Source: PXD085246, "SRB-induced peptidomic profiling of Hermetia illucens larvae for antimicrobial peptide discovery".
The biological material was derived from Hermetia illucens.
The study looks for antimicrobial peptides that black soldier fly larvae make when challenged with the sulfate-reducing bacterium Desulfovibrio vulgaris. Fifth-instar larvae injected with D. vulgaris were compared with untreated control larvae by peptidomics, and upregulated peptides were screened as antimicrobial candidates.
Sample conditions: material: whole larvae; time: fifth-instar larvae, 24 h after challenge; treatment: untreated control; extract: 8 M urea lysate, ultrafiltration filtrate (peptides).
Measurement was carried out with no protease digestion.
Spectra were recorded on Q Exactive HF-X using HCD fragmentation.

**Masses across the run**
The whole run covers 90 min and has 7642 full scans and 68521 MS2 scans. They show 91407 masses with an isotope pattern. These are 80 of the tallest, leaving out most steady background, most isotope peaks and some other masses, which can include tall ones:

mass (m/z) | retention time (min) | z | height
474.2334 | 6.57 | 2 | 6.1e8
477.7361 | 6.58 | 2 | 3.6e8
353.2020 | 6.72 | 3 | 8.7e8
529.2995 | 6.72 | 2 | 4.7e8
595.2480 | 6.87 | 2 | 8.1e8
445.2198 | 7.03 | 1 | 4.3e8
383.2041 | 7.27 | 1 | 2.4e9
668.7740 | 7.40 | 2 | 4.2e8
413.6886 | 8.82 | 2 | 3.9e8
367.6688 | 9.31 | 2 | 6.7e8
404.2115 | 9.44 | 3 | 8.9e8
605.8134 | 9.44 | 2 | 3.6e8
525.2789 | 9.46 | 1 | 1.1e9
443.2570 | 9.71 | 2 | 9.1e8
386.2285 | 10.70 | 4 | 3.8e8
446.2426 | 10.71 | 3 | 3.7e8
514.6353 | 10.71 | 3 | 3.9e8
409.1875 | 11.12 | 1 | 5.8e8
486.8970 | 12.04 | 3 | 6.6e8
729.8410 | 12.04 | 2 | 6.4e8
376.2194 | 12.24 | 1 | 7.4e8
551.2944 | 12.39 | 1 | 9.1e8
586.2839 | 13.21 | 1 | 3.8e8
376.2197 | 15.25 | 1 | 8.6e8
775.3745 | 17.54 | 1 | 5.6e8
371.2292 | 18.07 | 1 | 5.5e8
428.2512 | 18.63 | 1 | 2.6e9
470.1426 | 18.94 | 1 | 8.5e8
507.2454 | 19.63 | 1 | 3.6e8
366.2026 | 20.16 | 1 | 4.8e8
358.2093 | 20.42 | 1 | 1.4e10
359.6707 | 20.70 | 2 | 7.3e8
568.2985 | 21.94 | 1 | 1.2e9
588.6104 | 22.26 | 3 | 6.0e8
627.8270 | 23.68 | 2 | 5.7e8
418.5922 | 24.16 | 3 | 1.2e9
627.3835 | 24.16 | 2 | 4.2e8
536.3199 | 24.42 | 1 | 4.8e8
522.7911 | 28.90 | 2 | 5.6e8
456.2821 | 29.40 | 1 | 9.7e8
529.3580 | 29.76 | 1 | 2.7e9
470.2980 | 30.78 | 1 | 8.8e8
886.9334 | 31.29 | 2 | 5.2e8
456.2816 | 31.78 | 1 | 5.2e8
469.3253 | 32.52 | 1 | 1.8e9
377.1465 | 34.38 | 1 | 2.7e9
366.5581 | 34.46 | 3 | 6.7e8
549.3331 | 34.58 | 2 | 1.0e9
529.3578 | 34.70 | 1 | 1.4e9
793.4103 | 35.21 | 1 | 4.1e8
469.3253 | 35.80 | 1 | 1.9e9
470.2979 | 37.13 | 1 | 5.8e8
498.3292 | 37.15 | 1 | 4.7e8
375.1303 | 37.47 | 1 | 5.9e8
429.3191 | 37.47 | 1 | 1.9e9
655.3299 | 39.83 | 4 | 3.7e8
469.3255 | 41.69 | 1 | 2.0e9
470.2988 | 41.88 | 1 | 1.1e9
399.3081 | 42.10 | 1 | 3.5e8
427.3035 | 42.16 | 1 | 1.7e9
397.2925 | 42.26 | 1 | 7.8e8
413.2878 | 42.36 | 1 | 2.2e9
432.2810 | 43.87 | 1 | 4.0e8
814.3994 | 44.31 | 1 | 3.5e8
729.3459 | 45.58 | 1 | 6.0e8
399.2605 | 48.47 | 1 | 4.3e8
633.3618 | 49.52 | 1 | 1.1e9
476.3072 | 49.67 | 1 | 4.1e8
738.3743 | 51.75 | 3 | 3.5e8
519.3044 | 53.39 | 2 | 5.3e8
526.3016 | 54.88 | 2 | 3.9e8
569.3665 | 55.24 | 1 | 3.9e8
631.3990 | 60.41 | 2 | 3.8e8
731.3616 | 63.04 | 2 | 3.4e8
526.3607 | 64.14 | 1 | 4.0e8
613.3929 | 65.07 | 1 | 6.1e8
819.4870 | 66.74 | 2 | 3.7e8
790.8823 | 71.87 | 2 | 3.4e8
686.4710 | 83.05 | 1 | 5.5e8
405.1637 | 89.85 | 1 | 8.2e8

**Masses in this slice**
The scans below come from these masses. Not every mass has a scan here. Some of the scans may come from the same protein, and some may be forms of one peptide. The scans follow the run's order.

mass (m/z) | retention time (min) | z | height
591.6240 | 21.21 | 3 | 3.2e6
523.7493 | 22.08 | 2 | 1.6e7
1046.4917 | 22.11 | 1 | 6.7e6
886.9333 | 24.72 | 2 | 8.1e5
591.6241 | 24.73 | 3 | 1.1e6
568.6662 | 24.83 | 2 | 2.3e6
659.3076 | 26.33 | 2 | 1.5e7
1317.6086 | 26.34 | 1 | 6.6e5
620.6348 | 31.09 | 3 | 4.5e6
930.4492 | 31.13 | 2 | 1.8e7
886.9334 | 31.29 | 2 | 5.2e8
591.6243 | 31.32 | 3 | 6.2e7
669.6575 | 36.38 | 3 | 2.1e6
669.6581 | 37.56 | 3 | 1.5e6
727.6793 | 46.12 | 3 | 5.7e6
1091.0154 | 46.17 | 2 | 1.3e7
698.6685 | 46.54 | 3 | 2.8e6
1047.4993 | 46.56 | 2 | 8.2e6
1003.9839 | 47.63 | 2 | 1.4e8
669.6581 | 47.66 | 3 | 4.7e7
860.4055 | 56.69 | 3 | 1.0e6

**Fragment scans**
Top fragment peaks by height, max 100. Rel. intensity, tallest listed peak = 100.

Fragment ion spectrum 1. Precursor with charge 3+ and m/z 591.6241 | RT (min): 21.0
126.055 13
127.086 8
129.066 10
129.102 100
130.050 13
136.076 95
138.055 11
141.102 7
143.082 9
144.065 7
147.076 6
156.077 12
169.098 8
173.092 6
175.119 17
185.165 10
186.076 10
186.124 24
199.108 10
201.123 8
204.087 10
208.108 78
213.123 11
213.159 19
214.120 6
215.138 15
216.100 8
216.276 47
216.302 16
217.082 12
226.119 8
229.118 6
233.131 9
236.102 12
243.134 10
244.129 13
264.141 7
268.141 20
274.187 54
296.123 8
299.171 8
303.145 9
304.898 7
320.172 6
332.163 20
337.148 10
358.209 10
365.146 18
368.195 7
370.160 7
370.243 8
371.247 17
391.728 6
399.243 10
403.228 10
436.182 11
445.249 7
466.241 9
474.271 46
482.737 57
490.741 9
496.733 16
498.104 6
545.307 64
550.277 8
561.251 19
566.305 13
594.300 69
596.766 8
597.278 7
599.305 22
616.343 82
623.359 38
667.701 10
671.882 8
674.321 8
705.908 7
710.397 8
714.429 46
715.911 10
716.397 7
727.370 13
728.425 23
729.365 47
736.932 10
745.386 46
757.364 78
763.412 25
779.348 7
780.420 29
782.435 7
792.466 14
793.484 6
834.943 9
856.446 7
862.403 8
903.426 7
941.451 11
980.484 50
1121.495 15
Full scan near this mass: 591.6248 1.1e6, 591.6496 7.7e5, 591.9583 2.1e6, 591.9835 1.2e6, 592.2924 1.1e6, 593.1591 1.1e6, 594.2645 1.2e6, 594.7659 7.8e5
Identified fragments: 136.076 -> imm(Y); 175.119 -> y1; 214.120 -> int AAA; 268.141 -> b2; 274.187 -> y2; 403.228 -> y3; 466.241 -> b4; 474.271 -> y4; 545.307 -> y5; 566.305 -> a5; 594.300 -> b5; 616.343 -> y6; 727.370 -> y7-H2O; 729.365 -> a6; 745.386 -> y7; 757.364 -> b6
Interpretation: [Gln->pyro-Glu]-QRPTQYSSPEAAAEVR (99%)
From: Pupal cuticle protein Edg-78E (HERILL_LOCUS13156, A0A7R8V1D0)

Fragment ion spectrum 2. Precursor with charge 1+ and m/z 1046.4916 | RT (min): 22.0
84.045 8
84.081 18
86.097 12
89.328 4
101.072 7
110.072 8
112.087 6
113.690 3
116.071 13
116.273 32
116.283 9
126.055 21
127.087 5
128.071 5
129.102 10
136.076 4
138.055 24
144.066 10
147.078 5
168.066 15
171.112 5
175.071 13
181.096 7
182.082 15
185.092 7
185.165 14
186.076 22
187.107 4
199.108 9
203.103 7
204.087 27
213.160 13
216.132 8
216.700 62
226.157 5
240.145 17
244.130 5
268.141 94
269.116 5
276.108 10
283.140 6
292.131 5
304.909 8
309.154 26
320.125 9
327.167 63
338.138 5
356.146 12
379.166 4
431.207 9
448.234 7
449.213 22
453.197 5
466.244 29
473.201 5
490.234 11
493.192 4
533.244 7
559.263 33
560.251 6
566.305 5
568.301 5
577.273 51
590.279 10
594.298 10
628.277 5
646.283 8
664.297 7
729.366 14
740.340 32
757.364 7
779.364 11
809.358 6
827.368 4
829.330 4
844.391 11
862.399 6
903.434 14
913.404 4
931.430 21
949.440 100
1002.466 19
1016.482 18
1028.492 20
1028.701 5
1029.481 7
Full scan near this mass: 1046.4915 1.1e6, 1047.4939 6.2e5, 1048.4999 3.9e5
Relative to scan 1, the neutral mass is about 726.37 Da lighter. The peaks in common include scan 1's b2, b4, b5 and b6.
Identified fragments: 84.045 -> a1; 101.072 -> imm(Q); 112.087 -> imm(R-NH3); 116.071 -> y1; 136.076 -> imm(Y); 185.092 -> y2-H2O; 203.103 -> y2; 240.145 -> a2; 268.141 -> b2; 309.154 -> int PTQ-H2O; 320.125 -> int YSS-H2O; 327.167 -> int PTQ; 338.138 -> int YSS; 448.234 -> b4-H2O; 449.213 -> b4-NH3; 453.197 -> y4; 466.244 -> b4; 490.234 -> int PTQY; 566.305 -> a5; 577.273 -> b5-NH3; 594.298 -> b5; 664.297 -> y6-H2O; 729.366 -> a6; 740.340 -> b6-NH3; 757.364 -> b6; 779.364 -> y7; 827.368 -> b7-NH3; 844.391 -> b7; 903.434 -> a8; 913.404 -> b8-H2O; 931.430 -> b8; 1028.492 -> parent-H2O; 1029.481 -> parent-NH3
Interpretation: [Gln->pyro-Glu]-QRPTQYSSP (95%)
From: Pupal cuticle protein Edg-78E (HERILL_LOCUS13156, A0A7R8V1D0)

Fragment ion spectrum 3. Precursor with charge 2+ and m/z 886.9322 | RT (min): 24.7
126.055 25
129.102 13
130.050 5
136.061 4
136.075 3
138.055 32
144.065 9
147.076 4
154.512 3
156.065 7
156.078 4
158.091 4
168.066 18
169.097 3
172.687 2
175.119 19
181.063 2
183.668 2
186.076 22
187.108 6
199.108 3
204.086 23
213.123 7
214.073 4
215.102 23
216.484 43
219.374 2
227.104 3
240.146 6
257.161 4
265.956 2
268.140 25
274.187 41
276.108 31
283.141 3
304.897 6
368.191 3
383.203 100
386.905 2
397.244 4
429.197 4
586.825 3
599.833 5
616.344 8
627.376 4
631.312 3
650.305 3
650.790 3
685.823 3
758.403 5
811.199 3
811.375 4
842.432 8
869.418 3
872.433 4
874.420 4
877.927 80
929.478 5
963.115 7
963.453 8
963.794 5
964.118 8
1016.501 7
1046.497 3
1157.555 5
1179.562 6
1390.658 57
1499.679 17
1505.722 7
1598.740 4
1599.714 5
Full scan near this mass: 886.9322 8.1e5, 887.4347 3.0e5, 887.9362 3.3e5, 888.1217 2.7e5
Same neutral mass as scan 1, at another charge, but 4 min later. The peaks in common include that scan's b2, y1, y2 and y6.
Identified fragments: 136.075 -> imm(Y); 158.091 -> y1-NH3; 175.119 -> y1; 240.146 -> a2; 257.161 -> y2-NH3; 268.140 -> b2; 274.187 -> y2; 616.344 -> y6; 650.305 -> b12^2; 685.823 -> b13^2; 842.432 -> y8; 877.927 -> parent-H2O^2; 929.478 -> y9; 1016.501 -> y10; 1179.562 -> y11; 1390.658 -> y13-H2O; 1499.679 -> b14; 1505.722 -> y14; 1598.740 -> b15
Interpretation: [Gln->pyro-Glu]-QRPTQYSSPEAAAEVR (99%)
From: Pupal cuticle protein Edg-78E (HERILL_LOCUS13156, A0A7R8V1D0)

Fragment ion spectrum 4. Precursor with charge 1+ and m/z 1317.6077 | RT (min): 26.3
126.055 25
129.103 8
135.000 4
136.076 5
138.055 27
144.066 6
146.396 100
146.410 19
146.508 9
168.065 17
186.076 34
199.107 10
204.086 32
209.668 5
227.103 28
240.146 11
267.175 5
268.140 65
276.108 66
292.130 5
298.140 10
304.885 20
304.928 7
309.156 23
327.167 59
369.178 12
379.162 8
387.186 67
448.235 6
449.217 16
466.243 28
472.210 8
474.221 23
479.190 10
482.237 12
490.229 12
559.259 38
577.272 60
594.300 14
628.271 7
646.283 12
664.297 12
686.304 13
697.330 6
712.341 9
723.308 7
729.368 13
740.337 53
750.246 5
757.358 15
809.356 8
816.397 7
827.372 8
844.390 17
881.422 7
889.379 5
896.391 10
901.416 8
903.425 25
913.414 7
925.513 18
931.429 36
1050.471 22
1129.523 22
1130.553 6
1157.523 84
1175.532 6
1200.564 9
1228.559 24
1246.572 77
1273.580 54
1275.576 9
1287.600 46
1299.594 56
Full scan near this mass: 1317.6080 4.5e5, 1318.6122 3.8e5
Against scan 2, this peptide measures about 271.12 Da heavier. Recurring here: scan 2's b2, b4, b5, b6, b7 and b8. Moved by the same mass: scan 2's y1 to 387.186 (y4 here), y2 to 474.221 (y5 here), y7 to 1050.471 (y10 here).
Identified fragments: 136.076 -> imm(Y); 240.146 -> a2; 268.140 -> b2; 298.140 -> int PEA; 309.156 -> int PTQ-H2O; 327.167 -> int PTQ; 369.178 -> y4-H2O; 379.162 -> int QYS; 387.186 -> y4; 466.243 -> b4; 474.221 -> y5; 490.229 -> int PTQY; 594.300 -> b5; 664.297 -> int PTQYSS; 729.368 -> a6; 740.337 -> b6-NH3; 757.358 -> b6; 816.397 -> a7; 827.372 -> b7-NH3; 844.390 -> b7; 913.414 -> b8-H2O; 931.429 -> b8; 1050.471 -> y10; 1129.523 -> a10; 1157.523 -> b10; 1200.564 -> a11; 1228.559 -> b11; 1299.594 -> parent-H2O
Interpretation: [Gln->pyro-Glu]-QRPTQYSSPEAA (99%)
From: Pupal cuticle protein Edg-78E (HERILL_LOCUS13156, A0A7R8V1D0)

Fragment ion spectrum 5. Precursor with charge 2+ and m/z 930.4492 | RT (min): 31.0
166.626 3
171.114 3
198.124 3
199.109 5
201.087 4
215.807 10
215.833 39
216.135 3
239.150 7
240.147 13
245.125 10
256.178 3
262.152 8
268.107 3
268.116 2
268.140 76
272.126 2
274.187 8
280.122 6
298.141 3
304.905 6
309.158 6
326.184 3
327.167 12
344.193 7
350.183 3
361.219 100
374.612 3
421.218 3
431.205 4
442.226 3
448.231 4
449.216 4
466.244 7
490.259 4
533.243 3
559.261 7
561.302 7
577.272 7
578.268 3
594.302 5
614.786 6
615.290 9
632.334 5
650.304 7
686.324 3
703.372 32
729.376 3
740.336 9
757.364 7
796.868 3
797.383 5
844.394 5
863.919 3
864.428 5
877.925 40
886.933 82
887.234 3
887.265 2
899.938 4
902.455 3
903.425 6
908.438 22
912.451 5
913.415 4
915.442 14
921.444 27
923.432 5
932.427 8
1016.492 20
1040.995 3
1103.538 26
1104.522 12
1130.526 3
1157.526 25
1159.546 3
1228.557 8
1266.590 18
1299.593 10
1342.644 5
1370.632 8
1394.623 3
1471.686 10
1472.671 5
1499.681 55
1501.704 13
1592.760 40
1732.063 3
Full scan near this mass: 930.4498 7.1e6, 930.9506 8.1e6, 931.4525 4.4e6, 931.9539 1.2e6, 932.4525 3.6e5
Compared with scan 1, the neutral mass is about 87.03 Da heavier. The peaks in common include that scan's b2, b4, b5 and b6. Moved by the same mass: that scan's y1 to 262.152 (y2 here), y2 to 361.219 (y3 here), y3 to 490.259 (y4 here), y4 to 561.302 (y5 here), y5 to 632.334 (y6 here).
Identified fragments: 171.114 -> int PT-CO; 199.109 -> int PT; 201.087 -> int EA; 240.147 -> a2; 245.125 -> y2-NH3; 256.178 -> int VR; 262.152 -> y2; 268.140 -> b2; 272.126 -> int SSP; 298.141 -> int PEA; 309.158 -> int PTQ-H2O; 327.167 -> int PTQ; 344.193 -> y3-NH3; 361.219 -> y3; 448.231 -> b4-H2O; 449.216 -> b4-NH3; 466.244 -> b4; 490.259 -> y4; 561.302 -> y5; 577.272 -> b5-NH3; 594.302 -> b5; 614.786 -> b11^2; 615.290 -> b11^2+i; 632.334 -> y6; 650.304 -> b12^2; 703.372 -> y7; 740.336 -> b6-NH3; 757.364 -> b6; 796.868 -> y15^2; 844.394 -> b7; 877.925 -> b16^2; 912.451 -> y9-NH3; 913.415 -> b8-H2O; 921.444 -> parent-H2O^2; 1016.492 -> y10; 1103.538 -> y11; 1157.526 -> b10; 1228.557 -> b11; 1266.590 -> y12; 1299.593 -> b12; 1342.644 -> a13; 1370.632 -> b13; 1471.686 -> a14; 1499.681 -> b14; 1592.760 -> y15
Interpretation: [Gln->pyro-Glu]-QRPTQYSSPEAAAEVRS (99%)
From: Pupal cuticle protein Edg-78E (HERILL_LOCUS13156, A0A7R8V1D0)

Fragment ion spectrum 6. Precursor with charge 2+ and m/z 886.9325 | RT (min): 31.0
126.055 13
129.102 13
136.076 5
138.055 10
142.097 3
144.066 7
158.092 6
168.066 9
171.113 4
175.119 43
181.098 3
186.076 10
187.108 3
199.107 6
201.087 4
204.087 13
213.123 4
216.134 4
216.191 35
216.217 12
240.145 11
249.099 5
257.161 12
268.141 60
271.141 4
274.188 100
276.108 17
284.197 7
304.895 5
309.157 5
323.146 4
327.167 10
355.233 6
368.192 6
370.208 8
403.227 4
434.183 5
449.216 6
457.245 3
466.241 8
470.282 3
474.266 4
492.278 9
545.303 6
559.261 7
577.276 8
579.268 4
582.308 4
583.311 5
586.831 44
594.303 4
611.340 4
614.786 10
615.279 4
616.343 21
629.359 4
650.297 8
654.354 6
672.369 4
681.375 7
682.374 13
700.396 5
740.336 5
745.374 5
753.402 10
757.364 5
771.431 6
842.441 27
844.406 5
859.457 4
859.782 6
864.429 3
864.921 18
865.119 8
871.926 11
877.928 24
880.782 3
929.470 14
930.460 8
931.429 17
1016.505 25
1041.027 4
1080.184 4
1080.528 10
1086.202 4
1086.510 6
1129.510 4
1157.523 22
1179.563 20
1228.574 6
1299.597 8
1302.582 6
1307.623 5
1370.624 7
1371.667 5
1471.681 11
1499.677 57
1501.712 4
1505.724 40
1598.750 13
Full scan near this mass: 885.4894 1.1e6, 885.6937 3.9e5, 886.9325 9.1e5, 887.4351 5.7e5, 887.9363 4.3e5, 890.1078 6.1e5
The same neutral mass as scan 1, at another charge, but 10 min later. Recurring here: that scan's b6, y1, y2, y3, y4, y5, y6 and y7.
Identified fragments: 136.076 -> imm(Y); 158.092 -> y1-NH3; 171.113 -> int PT-CO; 175.119 -> y1; 181.098 -> int PT-H2O; 199.107 -> int PT; 201.087 -> int EA; 240.145 -> a2; 257.161 -> y2-NH3; 268.141 -> b2; 274.188 -> y2; 309.157 -> int PTQ-H2O; 327.167 -> int PTQ; 403.227 -> y3; 449.216 -> b4-NH3; 457.245 -> y4-NH3; 466.241 -> b4; 474.266 -> y4; 545.303 -> y5; 577.276 -> b5-NH3; 579.268 -> b10^2; 594.303 -> b5; 614.786 -> b11^2; 616.343 -> y6; 650.297 -> b12^2; 740.336 -> b6-NH3; 745.374 -> y7; 757.364 -> b6; 842.441 -> y8; 844.406 -> b7; 877.928 -> parent-H2O^2; 929.470 -> y9; 931.429 -> b8; 1016.505 -> y10; 1157.523 -> b10; 1179.563 -> y11; 1228.574 -> b11; 1299.597 -> b12; 1307.623 -> y12; 1370.624 -> b13; 1471.681 -> a14; 1499.677 -> b14; 1505.724 -> y14; 1598.750 -> b15
Interpretation: [Gln->pyro-Glu]-QRPTQYSSPEAAAEVR (99%)
From: Pupal cuticle protein Edg-78E (HERILL_LOCUS13156, A0A7R8V1D0)

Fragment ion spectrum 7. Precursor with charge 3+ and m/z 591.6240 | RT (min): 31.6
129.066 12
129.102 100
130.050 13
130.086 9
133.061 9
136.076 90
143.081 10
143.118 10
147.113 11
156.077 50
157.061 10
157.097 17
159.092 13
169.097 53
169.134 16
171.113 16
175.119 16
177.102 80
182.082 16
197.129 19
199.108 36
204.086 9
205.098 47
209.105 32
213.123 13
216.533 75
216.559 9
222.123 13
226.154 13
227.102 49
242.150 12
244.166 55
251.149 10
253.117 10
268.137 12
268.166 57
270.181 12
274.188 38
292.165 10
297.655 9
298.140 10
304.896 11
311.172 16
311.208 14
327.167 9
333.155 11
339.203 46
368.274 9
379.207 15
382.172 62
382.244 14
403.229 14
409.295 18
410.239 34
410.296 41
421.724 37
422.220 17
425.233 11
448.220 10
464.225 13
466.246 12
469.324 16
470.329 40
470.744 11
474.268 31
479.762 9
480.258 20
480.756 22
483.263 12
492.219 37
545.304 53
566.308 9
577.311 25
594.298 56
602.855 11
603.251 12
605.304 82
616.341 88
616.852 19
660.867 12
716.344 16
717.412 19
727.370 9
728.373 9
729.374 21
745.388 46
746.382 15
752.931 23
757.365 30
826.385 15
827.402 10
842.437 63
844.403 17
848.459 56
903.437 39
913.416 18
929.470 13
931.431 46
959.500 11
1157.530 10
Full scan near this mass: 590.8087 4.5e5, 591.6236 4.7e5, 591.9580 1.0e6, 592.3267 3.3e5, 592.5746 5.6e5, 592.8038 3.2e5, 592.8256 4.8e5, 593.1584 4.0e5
The same neutral mass as scan 6, in a different charge state. The peaks in common include that scan's y2, y3, y4, y5, y6, y7, y8 and y9.
Identified fragments: 136.076 -> imm(Y); 175.119 -> y1; 268.137 -> b2; 274.188 -> y2; 297.655 -> b5^2; 298.140 -> int PEA; 327.167 -> int PTQ; 403.229 -> y3; 421.724 -> y8^2; 466.246 -> b4; 474.268 -> y4; 545.304 -> y5; 566.308 -> a5; 594.298 -> b5; 616.341 -> y6; 727.370 -> y7-H2O; 729.374 -> a6; 745.388 -> y7; 757.365 -> b6; 826.385 -> b7-H2O; 842.437 -> y8; 844.403 -> b7; 903.437 -> a8; 913.416 -> b8-H2O; 929.470 -> y9; 931.431 -> b8; 1157.530 -> b10
Interpretation: [Gln->pyro-Glu]-QRPTQYSSPEAAAEVR (99%)
From: Pupal cuticle protein Edg-78E (HERILL_LOCUS13156, A0A7R8V1D0)

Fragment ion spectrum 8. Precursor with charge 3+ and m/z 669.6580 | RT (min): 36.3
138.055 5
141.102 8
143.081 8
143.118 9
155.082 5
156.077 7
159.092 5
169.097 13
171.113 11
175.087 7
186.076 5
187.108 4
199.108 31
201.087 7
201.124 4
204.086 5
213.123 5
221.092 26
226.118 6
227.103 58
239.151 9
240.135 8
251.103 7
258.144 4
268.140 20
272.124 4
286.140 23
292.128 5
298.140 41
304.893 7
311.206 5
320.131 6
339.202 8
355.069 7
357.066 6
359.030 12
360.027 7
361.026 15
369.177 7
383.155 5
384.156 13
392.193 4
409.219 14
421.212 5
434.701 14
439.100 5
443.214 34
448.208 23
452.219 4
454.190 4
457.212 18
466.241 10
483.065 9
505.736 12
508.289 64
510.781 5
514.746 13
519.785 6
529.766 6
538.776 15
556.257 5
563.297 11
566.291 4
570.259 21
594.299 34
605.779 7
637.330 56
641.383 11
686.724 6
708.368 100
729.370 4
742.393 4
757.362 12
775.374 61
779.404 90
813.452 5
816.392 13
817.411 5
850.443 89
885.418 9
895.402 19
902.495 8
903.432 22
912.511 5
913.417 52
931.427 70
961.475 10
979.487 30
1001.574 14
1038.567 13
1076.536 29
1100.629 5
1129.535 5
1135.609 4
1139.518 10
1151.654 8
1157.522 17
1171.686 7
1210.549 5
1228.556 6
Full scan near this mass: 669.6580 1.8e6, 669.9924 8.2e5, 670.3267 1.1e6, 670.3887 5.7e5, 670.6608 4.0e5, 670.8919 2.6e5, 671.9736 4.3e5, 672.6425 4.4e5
Relative to scan 5, this peptide measures about 147.07 Da heavier. Recurring here: scan 5's b2, b4, b5, b6, b10 and b11. Moved by the same mass: that scan's y2 to 409.219 (y3 here), y3 to 508.289 (y4 here), y4 to 637.330 (y5 here), y5 to 708.368 (y6 here), y6 to 779.404 (y7 here).
Identified fragments: 143.081 -> int AA; 171.113 -> int PT-CO; 199.108 -> int PT; 201.087 -> int EA; 227.103 -> int PE; 251.103 -> int YS; 268.140 -> b2; 272.124 -> int SSP; 292.128 -> int QY; 298.140 -> int PEA; 369.177 -> int PEAA; 392.193 -> y3-NH3; 409.219 -> y3; 457.212 -> b8-H2O^2; 466.241 -> b4; 505.736 -> b9-H2O^2; 508.289 -> y4; 514.746 -> b9^2; 529.766 -> y10-H2O^2; 538.776 -> y10^2; 570.259 -> b10-H2O^2; 594.299 -> b5; 605.779 -> b11-H2O^2; 637.330 -> y5; 708.368 -> y6; 729.370 -> a6; 757.362 -> b6; 779.404 -> y7; 850.443 -> y8; 903.432 -> a8; 913.417 -> b8-H2O; 931.427 -> b8; 961.475 -> y9-H2O; 979.487 -> y9; 1076.536 -> y10; 1129.535 -> a10; 1139.518 -> b10-H2O; 1157.522 -> b10; 1210.549 -> b11-H2O; 1228.556 -> b11
Interpretation: [Gln->pyro-Glu]-QRPTQYSSPEAAAEVRSF (99%)
From: Pupal cuticle protein Edg-78E (HERILL_LOCUS13156, A0A7R8V1D0)

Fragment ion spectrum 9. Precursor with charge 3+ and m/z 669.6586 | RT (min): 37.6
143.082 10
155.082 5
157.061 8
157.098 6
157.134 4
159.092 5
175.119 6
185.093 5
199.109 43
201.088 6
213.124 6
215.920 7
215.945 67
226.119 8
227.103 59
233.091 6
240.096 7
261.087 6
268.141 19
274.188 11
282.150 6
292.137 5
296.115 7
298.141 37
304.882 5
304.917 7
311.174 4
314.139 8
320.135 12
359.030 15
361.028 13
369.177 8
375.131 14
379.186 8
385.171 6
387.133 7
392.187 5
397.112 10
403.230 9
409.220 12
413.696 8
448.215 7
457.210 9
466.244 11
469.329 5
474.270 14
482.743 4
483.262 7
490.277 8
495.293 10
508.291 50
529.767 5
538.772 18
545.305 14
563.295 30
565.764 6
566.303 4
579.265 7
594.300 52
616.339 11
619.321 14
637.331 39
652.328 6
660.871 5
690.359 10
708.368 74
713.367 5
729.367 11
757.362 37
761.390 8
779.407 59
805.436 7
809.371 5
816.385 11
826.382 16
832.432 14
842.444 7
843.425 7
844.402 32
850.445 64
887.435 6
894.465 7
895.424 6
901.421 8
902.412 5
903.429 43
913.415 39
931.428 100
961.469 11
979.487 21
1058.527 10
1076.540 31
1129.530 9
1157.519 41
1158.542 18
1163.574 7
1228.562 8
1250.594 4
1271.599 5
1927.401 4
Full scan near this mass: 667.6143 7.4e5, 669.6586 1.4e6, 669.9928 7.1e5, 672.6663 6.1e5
Same precursor as scan 8. Shared peaks include that scan's y4, y5, y6, y7, y8, y9, y10 and y10^2.
Identified fragments: 143.082 -> int AA; 157.098 -> int SP-CO; 185.093 -> int SP; 199.109 -> int PT; 201.088 -> int EA; 227.103 -> int PE; 268.141 -> b2; 298.141 -> int PEA; 369.177 -> int PEAA; 379.186 -> b6^2; 385.171 -> int SPEA; 409.220 -> y3; 413.696 -> b7-H2O^2; 457.210 -> b8-H2O^2; 466.244 -> b4; 490.277 -> y4-H2O; 508.291 -> y4; 529.767 -> y10-H2O^2; 538.772 -> y10^2; 566.303 -> a5; 579.265 -> b10^2; 594.300 -> b5; 619.321 -> y5-H2O; 637.331 -> y5; 690.359 -> y6-H2O; 708.368 -> y6; 729.367 -> a6; 757.362 -> b6; 761.390 -> y7-H2O; 779.407 -> y7; 826.382 -> b7-H2O; 832.432 -> y8-H2O; 844.402 -> b7; 850.445 -> y8; 903.429 -> a8; 913.415 -> b8-H2O; 931.428 -> b8; 961.469 -> y9-H2O; 979.487 -> y9; 1058.527 -> y10-H2O; 1076.540 -> y10; 1129.530 -> a10; 1157.519 -> b10; 1163.574 -> y11; 1228.562 -> b11; 1250.594 -> y12
Interpretation: [Gln->pyro-Glu]-QRPTQYSSPEAAAEVRSF (99%)
From: Pupal cuticle protein Edg-78E (HERILL_LOCUS13156, A0A7R8V1D0)

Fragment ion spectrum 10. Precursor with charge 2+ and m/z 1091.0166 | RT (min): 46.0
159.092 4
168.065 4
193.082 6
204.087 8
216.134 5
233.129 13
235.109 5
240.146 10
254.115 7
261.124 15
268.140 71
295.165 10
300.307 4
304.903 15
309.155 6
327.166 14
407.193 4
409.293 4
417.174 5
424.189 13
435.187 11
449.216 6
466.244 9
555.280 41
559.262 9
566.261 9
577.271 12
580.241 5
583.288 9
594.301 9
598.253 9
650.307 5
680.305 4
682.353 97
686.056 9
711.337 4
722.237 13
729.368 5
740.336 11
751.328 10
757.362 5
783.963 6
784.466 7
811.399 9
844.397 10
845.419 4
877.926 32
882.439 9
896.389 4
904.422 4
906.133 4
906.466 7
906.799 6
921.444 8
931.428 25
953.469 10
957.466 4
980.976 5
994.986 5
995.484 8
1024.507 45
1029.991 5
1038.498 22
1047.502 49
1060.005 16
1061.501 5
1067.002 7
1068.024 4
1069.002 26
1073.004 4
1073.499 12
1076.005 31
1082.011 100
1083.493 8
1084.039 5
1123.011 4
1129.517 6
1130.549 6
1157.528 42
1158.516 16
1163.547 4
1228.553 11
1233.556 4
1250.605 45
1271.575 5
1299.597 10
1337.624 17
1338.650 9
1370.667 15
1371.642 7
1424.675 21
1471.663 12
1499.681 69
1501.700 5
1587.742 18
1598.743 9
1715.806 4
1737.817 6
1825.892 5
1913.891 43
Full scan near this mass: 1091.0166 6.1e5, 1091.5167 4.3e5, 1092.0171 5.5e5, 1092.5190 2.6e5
Against scan 9, the neutral mass is about 174.06 Da heavier. The peaks in common include scan 9's b2, b4, b5, b6, b7, b8, b10 and b11. Moved by the same mass: scan 9's y3 to 583.288 (y5 here), y4 to 682.353 (y6 here), y5 to 811.399 (y7 here), y6 to 882.439 (y8 here), y7 to 953.469 (y9 here).
Identified fragments: 193.082 -> y2; 235.109 -> int SF; 240.146 -> a2; 268.140 -> b2; 309.155 -> int PTQ-H2O; 327.166 -> int PTQ; 435.187 -> int YSSP; 449.216 -> b4-NH3; 466.244 -> b4; 566.261 -> y5-NH3; 577.271 -> y11^2; 583.288 -> y5; 594.301 -> b5; 650.307 -> b12^2; 682.353 -> y6; 729.368 -> a6; 740.336 -> b6-NH3; 757.362 -> b6; 811.399 -> y7; 844.397 -> b7; 877.926 -> b16^2; 882.439 -> y8; 921.444 -> b17^2; 931.428 -> b8; 953.469 -> y9; 957.466 -> y18^2; 994.986 -> b18^2; 995.484 -> b18^2+i; 1024.507 -> y10; 1029.991 -> b19-NH3^2; 1038.498 -> b19^2; 1082.011 -> parent-H2O^2; 1157.528 -> b10; 1228.553 -> b11; 1233.556 -> y12-NH3; 1250.605 -> y12; 1299.597 -> b12; 1337.624 -> y13; 1424.675 -> y14; 1499.681 -> b14; 1587.742 -> y15; 1598.743 -> b15; 1715.806 -> y16; 1737.817 -> b16-NH3; 1913.891 -> y18
Interpretation: [Gln->pyro-Glu]-QRPTQYSSPEAAAEVRSFSS (99%)
From: Pupal cuticle protein Edg-78E (HERILL_LOCUS13156, A0A7R8V1D0)

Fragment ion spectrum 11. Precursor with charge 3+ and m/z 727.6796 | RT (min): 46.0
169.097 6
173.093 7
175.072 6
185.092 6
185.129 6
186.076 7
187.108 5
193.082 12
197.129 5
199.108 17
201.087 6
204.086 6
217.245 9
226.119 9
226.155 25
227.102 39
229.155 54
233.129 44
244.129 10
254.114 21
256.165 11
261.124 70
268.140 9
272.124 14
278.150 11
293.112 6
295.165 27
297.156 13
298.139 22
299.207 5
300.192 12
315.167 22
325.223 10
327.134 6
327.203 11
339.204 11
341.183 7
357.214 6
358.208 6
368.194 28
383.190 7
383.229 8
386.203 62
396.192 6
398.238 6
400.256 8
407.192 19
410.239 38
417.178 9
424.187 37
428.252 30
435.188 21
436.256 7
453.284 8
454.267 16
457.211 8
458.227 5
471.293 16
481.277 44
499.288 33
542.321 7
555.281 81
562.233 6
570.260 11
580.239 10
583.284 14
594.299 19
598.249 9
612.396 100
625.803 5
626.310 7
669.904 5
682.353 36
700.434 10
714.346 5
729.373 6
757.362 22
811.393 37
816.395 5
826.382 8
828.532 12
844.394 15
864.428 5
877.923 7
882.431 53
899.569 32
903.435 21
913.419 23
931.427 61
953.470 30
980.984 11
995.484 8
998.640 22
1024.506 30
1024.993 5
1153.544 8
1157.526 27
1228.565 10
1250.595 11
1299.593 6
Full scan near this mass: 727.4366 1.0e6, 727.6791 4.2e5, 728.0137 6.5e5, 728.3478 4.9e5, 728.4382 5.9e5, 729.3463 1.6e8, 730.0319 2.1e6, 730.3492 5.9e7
Same neutral mass as scan 10, at another charge and at about the same time. Shared peaks include that scan's y2, y5, y6, y7, y8, y9, y10 and y12.
Identified fragments: 175.072 -> y2-H2O; 193.082 -> y2; 254.114 -> int SSP-H2O; 268.140 -> b2; 272.124 -> int SSP; 298.139 -> int PEA; 435.188 -> int YSSP; 457.211 -> b8-H2O^2; 570.260 -> b10-H2O^2; 583.284 -> y5; 594.299 -> b5; 625.803 -> y12^2; 626.310 -> y12^2+i; 682.353 -> y6; 757.362 -> b6; 811.393 -> y7; 816.395 -> a7; 826.382 -> b7-H2O; 844.394 -> b7; 864.428 -> y8-H2O; 877.923 -> b16^2; 882.431 -> y8; 903.435 -> a8; 913.419 -> b8-H2O; 931.427 -> b8; 953.470 -> y9; 1024.506 -> y10; 1153.544 -> y11; 1157.526 -> b10; 1228.565 -> b11; 1250.595 -> y12; 1299.593 -> b12
Interpretation: [Gln->pyro-Glu]-QRPTQYSSPEAAAEVRSFSS (99%)
From: Pupal cuticle protein Edg-78E (HERILL_LOCUS13156, A0A7R8V1D0)

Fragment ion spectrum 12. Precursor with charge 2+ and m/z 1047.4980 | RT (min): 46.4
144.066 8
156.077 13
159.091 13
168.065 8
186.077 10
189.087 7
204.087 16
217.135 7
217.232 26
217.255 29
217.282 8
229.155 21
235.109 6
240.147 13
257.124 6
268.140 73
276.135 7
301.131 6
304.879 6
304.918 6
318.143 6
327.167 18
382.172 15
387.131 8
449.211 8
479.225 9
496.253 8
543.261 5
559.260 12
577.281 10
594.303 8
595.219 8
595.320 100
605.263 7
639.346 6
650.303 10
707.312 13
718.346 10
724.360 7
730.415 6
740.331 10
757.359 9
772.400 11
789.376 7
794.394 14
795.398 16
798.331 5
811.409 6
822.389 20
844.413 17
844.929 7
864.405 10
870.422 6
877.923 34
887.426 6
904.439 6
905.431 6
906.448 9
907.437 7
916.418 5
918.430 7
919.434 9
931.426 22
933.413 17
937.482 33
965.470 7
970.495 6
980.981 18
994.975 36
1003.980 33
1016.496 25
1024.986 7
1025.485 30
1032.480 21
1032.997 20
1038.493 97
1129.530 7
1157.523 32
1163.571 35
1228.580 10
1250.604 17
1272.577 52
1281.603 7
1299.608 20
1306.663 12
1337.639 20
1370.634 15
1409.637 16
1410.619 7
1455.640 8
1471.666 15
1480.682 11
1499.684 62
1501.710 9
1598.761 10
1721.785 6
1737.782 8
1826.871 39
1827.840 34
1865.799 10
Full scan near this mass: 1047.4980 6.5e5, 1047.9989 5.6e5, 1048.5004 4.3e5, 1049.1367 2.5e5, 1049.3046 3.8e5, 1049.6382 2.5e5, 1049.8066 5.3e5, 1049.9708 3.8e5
Compared with scan 9, this peptide measures about 87.03 Da heavier. Recurring here: that scan's b2, b5, b6, b8, b10 and b11. Moved by the same mass: scan 9's y3 to 496.253 (y4 here), y4 to 595.320 (y5 here), y5 to 724.360 (y6 here), y6 to 795.398 (y7 here), y8 to 937.482 (y9 here).
Identified fragments: 235.109 -> y2-H2O; 240.147 -> a2; 268.140 -> b2; 327.167 -> int PTQ; 449.211 -> b4-NH3; 479.225 -> y4-NH3; 496.253 -> y4; 577.281 -> b5-NH3; 594.303 -> b5; 595.320 -> y5; 650.303 -> b12^2; 724.360 -> y6; 740.331 -> b6-NH3; 757.359 -> b6; 795.398 -> y7; 877.923 -> b16^2; 905.431 -> y17-NH3^2; 931.426 -> b8; 937.482 -> y9; 994.975 -> b18^2; 1038.493 -> parent-H2O^2; 1129.530 -> a10; 1157.523 -> b10; 1163.571 -> y11; 1228.580 -> b11; 1250.604 -> y12; 1281.603 -> b12-H2O; 1299.608 -> b12; 1337.639 -> y13; 1370.634 -> b13; 1499.684 -> b14; 1598.761 -> b15; 1826.871 -> y17
Interpretation: [Gln->pyro-Glu]-QRPTQYSSPEAAAEVRSFS (99%)
From: Pupal cuticle protein Edg-78E (HERILL_LOCUS13156, A0A7R8V1D0)

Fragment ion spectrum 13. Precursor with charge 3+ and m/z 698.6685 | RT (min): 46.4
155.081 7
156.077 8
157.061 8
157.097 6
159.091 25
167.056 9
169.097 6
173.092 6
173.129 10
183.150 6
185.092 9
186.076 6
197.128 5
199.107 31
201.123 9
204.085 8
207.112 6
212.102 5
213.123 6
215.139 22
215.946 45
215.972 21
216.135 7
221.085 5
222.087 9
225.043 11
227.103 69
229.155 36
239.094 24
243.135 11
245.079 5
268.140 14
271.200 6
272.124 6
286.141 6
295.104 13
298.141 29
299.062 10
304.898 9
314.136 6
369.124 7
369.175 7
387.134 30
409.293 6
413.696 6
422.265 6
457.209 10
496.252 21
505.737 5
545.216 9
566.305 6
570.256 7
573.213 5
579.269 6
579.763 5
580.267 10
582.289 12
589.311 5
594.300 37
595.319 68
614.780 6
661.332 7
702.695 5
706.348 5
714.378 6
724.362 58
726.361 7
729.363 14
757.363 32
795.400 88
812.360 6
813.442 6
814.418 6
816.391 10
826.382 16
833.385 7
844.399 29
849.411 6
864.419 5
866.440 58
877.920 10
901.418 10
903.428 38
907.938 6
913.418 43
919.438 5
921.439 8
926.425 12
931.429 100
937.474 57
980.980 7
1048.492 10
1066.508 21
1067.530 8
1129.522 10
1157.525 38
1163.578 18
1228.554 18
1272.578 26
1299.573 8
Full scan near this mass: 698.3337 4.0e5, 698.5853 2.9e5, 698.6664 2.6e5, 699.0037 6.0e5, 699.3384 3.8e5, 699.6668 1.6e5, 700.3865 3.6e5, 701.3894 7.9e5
The same neutral mass as scan 12, at another charge and at about the same time. Shared peaks include scan 12's b11, b16^2, y4, y5, y6, y7, y9 and y11.
Identified fragments: 157.097 -> int SP-CO; 185.092 -> int SP; 199.107 -> int PT; 227.103 -> int PE; 268.140 -> b2; 272.124 -> int SSP; 298.141 -> int PEA; 314.136 -> int SPE; 369.175 -> int PEAA; 413.696 -> b7-H2O^2; 457.209 -> b8-H2O^2; 496.252 -> y4; 505.737 -> b9-H2O^2; 566.305 -> a5; 570.256 -> b10-H2O^2; 579.269 -> b10^2; 582.289 -> y11^2; 594.300 -> b5; 595.319 -> y5; 614.780 -> b11^2; 706.348 -> y6-H2O; 724.362 -> y6; 729.363 -> a6; 757.363 -> b6; 795.400 -> y7; 826.382 -> b7-H2O; 844.399 -> b7; 849.411 -> y8-NH3; 866.440 -> y8; 877.920 -> b16^2; 903.428 -> a8; 913.418 -> b8-H2O; 921.439 -> b17^2; 931.429 -> b8; 937.474 -> y9; 1048.492 -> y10-H2O; 1066.508 -> y10; 1129.522 -> a10; 1157.525 -> b10; 1163.578 -> y11; 1228.554 -> b11
Interpretation: [Gln->pyro-Glu]-QRPTQYSSPEAAAEVRSFS (99%)
From: Pupal cuticle protein Edg-78E (HERILL_LOCUS13156, A0A7R8V1D0)

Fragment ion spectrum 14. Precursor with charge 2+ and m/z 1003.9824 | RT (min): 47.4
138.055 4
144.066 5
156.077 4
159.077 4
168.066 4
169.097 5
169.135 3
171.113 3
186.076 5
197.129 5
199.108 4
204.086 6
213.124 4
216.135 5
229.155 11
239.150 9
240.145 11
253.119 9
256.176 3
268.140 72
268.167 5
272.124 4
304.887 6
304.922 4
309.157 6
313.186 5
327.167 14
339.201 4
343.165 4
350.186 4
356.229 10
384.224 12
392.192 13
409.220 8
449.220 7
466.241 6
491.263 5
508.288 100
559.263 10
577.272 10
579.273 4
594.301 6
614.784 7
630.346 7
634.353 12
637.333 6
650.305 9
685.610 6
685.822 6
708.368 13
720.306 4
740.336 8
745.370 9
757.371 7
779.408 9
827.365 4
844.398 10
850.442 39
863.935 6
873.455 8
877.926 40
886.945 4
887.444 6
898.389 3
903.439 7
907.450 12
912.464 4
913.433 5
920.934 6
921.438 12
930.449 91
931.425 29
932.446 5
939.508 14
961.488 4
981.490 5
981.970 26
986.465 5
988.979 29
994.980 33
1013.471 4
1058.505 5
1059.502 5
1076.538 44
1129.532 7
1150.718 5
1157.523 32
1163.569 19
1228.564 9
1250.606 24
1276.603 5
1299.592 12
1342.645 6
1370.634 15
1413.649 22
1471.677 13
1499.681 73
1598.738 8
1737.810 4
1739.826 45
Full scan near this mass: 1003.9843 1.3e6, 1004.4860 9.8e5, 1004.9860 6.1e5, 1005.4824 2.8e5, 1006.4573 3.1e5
Same neutral mass as scan 8, at another charge, but 11 min later. Shared peaks include that scan's b11, y3, y4, y5, y6, y7, y8 and y10.
Identified fragments: 171.113 -> int PT-CO; 199.108 -> int PT; 240.145 -> a2; 253.119 -> y2; 256.176 -> int VR; 268.140 -> b2; 272.124 -> int SSP; 309.157 -> int PTQ-H2O; 327.167 -> int PTQ; 392.192 -> y3-NH3; 409.220 -> y3; 449.220 -> b4-NH3; 466.241 -> b4; 491.263 -> y4-NH3; 508.288 -> y4; 577.272 -> b5-NH3; 579.273 -> b10^2; 594.301 -> b5; 614.784 -> b11^2; 637.333 -> y5; 650.305 -> b12^2; 685.822 -> b13^2; 708.368 -> y6; 740.336 -> b6-NH3; 757.371 -> b6; 779.408 -> y7; 827.365 -> b7-NH3; 844.398 -> b7; 850.442 -> y8; 877.926 -> b16^2; 903.439 -> a8; 921.438 -> b17^2; 931.425 -> b8; 994.980 -> parent-H2O^2; 1059.502 -> y10-NH3; 1076.538 -> y10; 1129.532 -> a10; 1157.523 -> b10; 1163.569 -> y11; 1228.564 -> b11; 1250.606 -> y12; 1299.592 -> b12; 1342.645 -> a13; 1370.634 -> b13; 1413.649 -> y13; 1471.677 -> a14; 1499.681 -> b14; 1598.738 -> b15; 1737.810 -> b16-NH3; 1739.826 -> y16
Interpretation: [Gln->pyro-Glu]-QRPTQYSSPEAAAEVRSF (99%)
From: Pupal cuticle protein Edg-78E (HERILL_LOCUS13156, A0A7R8V1D0)

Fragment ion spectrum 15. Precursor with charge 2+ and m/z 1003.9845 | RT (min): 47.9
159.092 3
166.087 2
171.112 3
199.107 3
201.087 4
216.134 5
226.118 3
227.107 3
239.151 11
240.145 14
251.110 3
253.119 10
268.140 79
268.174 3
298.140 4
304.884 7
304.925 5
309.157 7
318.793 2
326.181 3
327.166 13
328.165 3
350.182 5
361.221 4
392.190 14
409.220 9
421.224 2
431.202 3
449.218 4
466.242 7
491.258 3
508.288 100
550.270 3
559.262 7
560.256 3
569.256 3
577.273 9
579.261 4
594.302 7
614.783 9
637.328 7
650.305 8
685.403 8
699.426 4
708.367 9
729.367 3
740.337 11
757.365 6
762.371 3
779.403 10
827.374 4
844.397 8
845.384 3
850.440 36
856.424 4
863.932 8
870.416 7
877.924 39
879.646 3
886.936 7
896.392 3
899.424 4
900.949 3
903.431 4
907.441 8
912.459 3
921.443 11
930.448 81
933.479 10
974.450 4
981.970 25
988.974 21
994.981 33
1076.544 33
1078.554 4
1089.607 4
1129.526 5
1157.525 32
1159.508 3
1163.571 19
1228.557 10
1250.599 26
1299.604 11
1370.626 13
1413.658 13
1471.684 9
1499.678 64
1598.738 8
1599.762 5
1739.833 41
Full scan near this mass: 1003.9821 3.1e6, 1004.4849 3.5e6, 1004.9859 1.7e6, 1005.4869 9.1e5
The same neutral mass as scan 9, in a different charge state, but 10 min later. Shared peaks include that scan's y4, y5, y6, y7, y8, y10, y11 and y12.
Identified fragments: 166.087 -> y1; 171.112 -> int PT-CO; 199.107 -> int PT; 201.087 -> int EA; 240.145 -> a2; 251.110 -> b2-NH3; 253.119 -> y2; 268.140 -> b2; 298.140 -> int PEA; 309.157 -> int PTQ-H2O; 327.166 -> int PTQ; 392.190 -> y3-NH3; 409.220 -> y3; 449.218 -> b4-NH3; 466.242 -> b4; 491.258 -> y4-NH3; 508.288 -> y4; 569.256 -> int PEAAAE; 577.273 -> b5-NH3; 579.261 -> b10^2; 594.302 -> b5; 614.783 -> b11^2; 637.328 -> y5; 650.305 -> b12^2; 708.367 -> y6; 729.367 -> a6; 740.337 -> b6-NH3; 757.365 -> b6; 762.371 -> y7-NH3; 779.403 -> y7; 827.374 -> b7-NH3; 844.397 -> b7; 850.440 -> y8; 870.416 -> y16^2; 877.924 -> b16^2; 921.443 -> b17^2; 994.981 -> parent-H2O^2; 1076.544 -> y10; 1129.526 -> a10; 1157.525 -> b10; 1163.571 -> y11; 1228.557 -> b11; 1250.599 -> y12; 1299.604 -> b12; 1370.626 -> b13; 1413.658 -> y13; 1471.684 -> a14; 1499.678 -> b14; 1598.738 -> b15; 1739.833 -> y16
Interpretation: [Gln->pyro-Glu]-QRPTQYSSPEAAAEVRSF (99%)
From: Pupal cuticle protein Edg-78E (HERILL_LOCUS13156, A0A7R8V1D0)

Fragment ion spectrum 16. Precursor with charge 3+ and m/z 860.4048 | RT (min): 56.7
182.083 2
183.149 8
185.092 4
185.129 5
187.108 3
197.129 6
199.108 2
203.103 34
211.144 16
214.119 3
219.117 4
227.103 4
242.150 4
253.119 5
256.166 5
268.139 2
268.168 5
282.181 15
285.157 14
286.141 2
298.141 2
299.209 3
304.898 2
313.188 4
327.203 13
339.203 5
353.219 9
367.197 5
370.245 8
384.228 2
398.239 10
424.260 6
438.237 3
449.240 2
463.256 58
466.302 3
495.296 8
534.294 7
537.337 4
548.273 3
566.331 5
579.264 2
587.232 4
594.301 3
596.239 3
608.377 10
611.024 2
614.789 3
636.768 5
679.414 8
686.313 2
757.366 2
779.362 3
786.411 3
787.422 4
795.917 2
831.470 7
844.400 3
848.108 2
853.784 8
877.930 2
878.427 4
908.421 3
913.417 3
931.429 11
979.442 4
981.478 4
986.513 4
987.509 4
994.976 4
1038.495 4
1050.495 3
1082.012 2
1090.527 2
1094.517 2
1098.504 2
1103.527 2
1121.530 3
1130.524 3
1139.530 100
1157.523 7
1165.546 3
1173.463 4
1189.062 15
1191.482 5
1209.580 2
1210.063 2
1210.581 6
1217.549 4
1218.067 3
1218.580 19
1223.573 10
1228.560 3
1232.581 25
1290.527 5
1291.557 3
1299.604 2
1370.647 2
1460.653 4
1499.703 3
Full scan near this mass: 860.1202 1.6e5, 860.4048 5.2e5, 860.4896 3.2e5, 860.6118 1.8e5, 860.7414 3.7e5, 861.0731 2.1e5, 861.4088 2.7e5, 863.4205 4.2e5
Relative to scan 10, this peptide measures about 398.17 Da heavier. The peaks in common include scan 10's b8, b10, b11, b12, b14, b16^2, b18^2 and b19^2. Shifted by that mass: that scan's y5 to 981.478 (y9 here), y7 to 1209.580 (y11 here).
Identified fragments: 185.092 -> y2-H2O; 203.103 -> y2; 214.119 -> int AAA; 268.139 -> b2; 298.141 -> int PEA; 579.264 -> b10^2; 594.301 -> b5; 614.789 -> b11^2; 757.366 -> b6; 844.400 -> b7; 877.930 -> b16^2; 878.427 -> b16^2+i; 913.417 -> b8-H2O; 931.429 -> b8; 981.478 -> y9; 994.976 -> b18^2; 1038.495 -> b19^2; 1082.012 -> b20^2; 1130.524 -> b21-H2O^2; 1139.530 -> b21^2; 1157.523 -> b10; 1189.062 -> b22^2; 1209.580 -> y11; 1223.573 -> b23-H2O^2; 1228.560 -> b11; 1232.581 -> b23^2; 1299.604 -> b12; 1370.647 -> b13; 1499.703 -> b14
Interpretation: [Gln->pyro-Glu]-QRPTQYSSPEAAAEVRSFSSDVSP (99%)
From: Pupal cuticle protein Edg-78E (HERILL_LOCUS13156, A0A7R8V1D0)

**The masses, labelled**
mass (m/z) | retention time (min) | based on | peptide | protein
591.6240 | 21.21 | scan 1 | [Gln->pyro-Glu]-QRPTQYSSPEAAAEVR | Pupal cuticle protein Edg-78E (A0A7R8V1D0)
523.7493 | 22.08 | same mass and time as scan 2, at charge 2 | [Gln->pyro-Glu]-QRPTQYSSP | Pupal cuticle protein Edg-78E (A0A7R8V1D0)
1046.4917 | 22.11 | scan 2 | [Gln->pyro-Glu]-QRPTQYSSP | Pupal cuticle protein Edg-78E (A0A7R8V1D0)
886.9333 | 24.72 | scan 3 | [Gln->pyro-Glu]-QRPTQYSSPEAAAEVR | Pupal cuticle protein Edg-78E (A0A7R8V1D0)
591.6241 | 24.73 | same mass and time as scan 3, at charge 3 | [Gln->pyro-Glu]-QRPTQYSSPEAAAEVR | Pupal cuticle protein Edg-78E (A0A7R8V1D0)
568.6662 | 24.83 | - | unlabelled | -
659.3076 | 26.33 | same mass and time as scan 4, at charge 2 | [Gln->pyro-Glu]-QRPTQYSSPEAA | Pupal cuticle protein Edg-78E (A0A7R8V1D0)
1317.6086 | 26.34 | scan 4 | [Gln->pyro-Glu]-QRPTQYSSPEAA | Pupal cuticle protein Edg-78E (A0A7R8V1D0)
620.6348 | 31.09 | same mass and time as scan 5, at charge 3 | [Gln->pyro-Glu]-QRPTQYSSPEAAAEVRS | Pupal cuticle protein Edg-78E (A0A7R8V1D0)
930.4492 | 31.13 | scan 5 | [Gln->pyro-Glu]-QRPTQYSSPEAAAEVRS | Pupal cuticle protein Edg-78E (A0A7R8V1D0)
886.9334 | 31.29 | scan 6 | [Gln->pyro-Glu]-QRPTQYSSPEAAAEVR | Pupal cuticle protein Edg-78E (A0A7R8V1D0)
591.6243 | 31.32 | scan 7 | [Gln->pyro-Glu]-QRPTQYSSPEAAAEVR | Pupal cuticle protein Edg-78E (A0A7R8V1D0)
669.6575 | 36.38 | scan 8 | [Gln->pyro-Glu]-QRPTQYSSPEAAAEVRSF | Pupal cuticle protein Edg-78E (A0A7R8V1D0)
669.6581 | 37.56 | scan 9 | [Gln->pyro-Glu]-QRPTQYSSPEAAAEVRSF | Pupal cuticle protein Edg-78E (A0A7R8V1D0)
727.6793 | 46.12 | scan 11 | [Gln->pyro-Glu]-QRPTQYSSPEAAAEVRSFSS | Pupal cuticle protein Edg-78E (A0A7R8V1D0)
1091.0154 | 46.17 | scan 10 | [Gln->pyro-Glu]-QRPTQYSSPEAAAEVRSFSS | Pupal cuticle protein Edg-78E (A0A7R8V1D0)
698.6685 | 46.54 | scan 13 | [Gln->pyro-Glu]-QRPTQYSSPEAAAEVRSFS | Pupal cuticle protein Edg-78E (A0A7R8V1D0)
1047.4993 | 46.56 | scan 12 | [Gln->pyro-Glu]-QRPTQYSSPEAAAEVRSFS | Pupal cuticle protein Edg-78E (A0A7R8V1D0)
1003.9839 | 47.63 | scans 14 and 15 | [Gln->pyro-Glu]-QRPTQYSSPEAAAEVRSF | Pupal cuticle protein Edg-78E (A0A7R8V1D0)
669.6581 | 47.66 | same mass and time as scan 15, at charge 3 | [Gln->pyro-Glu]-QRPTQYSSPEAAAEVRSF | Pupal cuticle protein Edg-78E (A0A7R8V1D0)
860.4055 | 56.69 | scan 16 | [Gln->pyro-Glu]-QRPTQYSSPEAAAEVRSFSSDVSP | Pupal cuticle protein Edg-78E (A0A7R8V1D0)

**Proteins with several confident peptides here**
- Scans 1, 2, 3, 4, 5, 6, 7, 8, 9, 10, 11, 12, 13, 14, 15 and 16: 8 peptides of Pupal cuticle protein Edg-78E (HERILL_LOCUS13156, A0A7R8V1D0). These scans cover residues 17-40 of its 131 residues.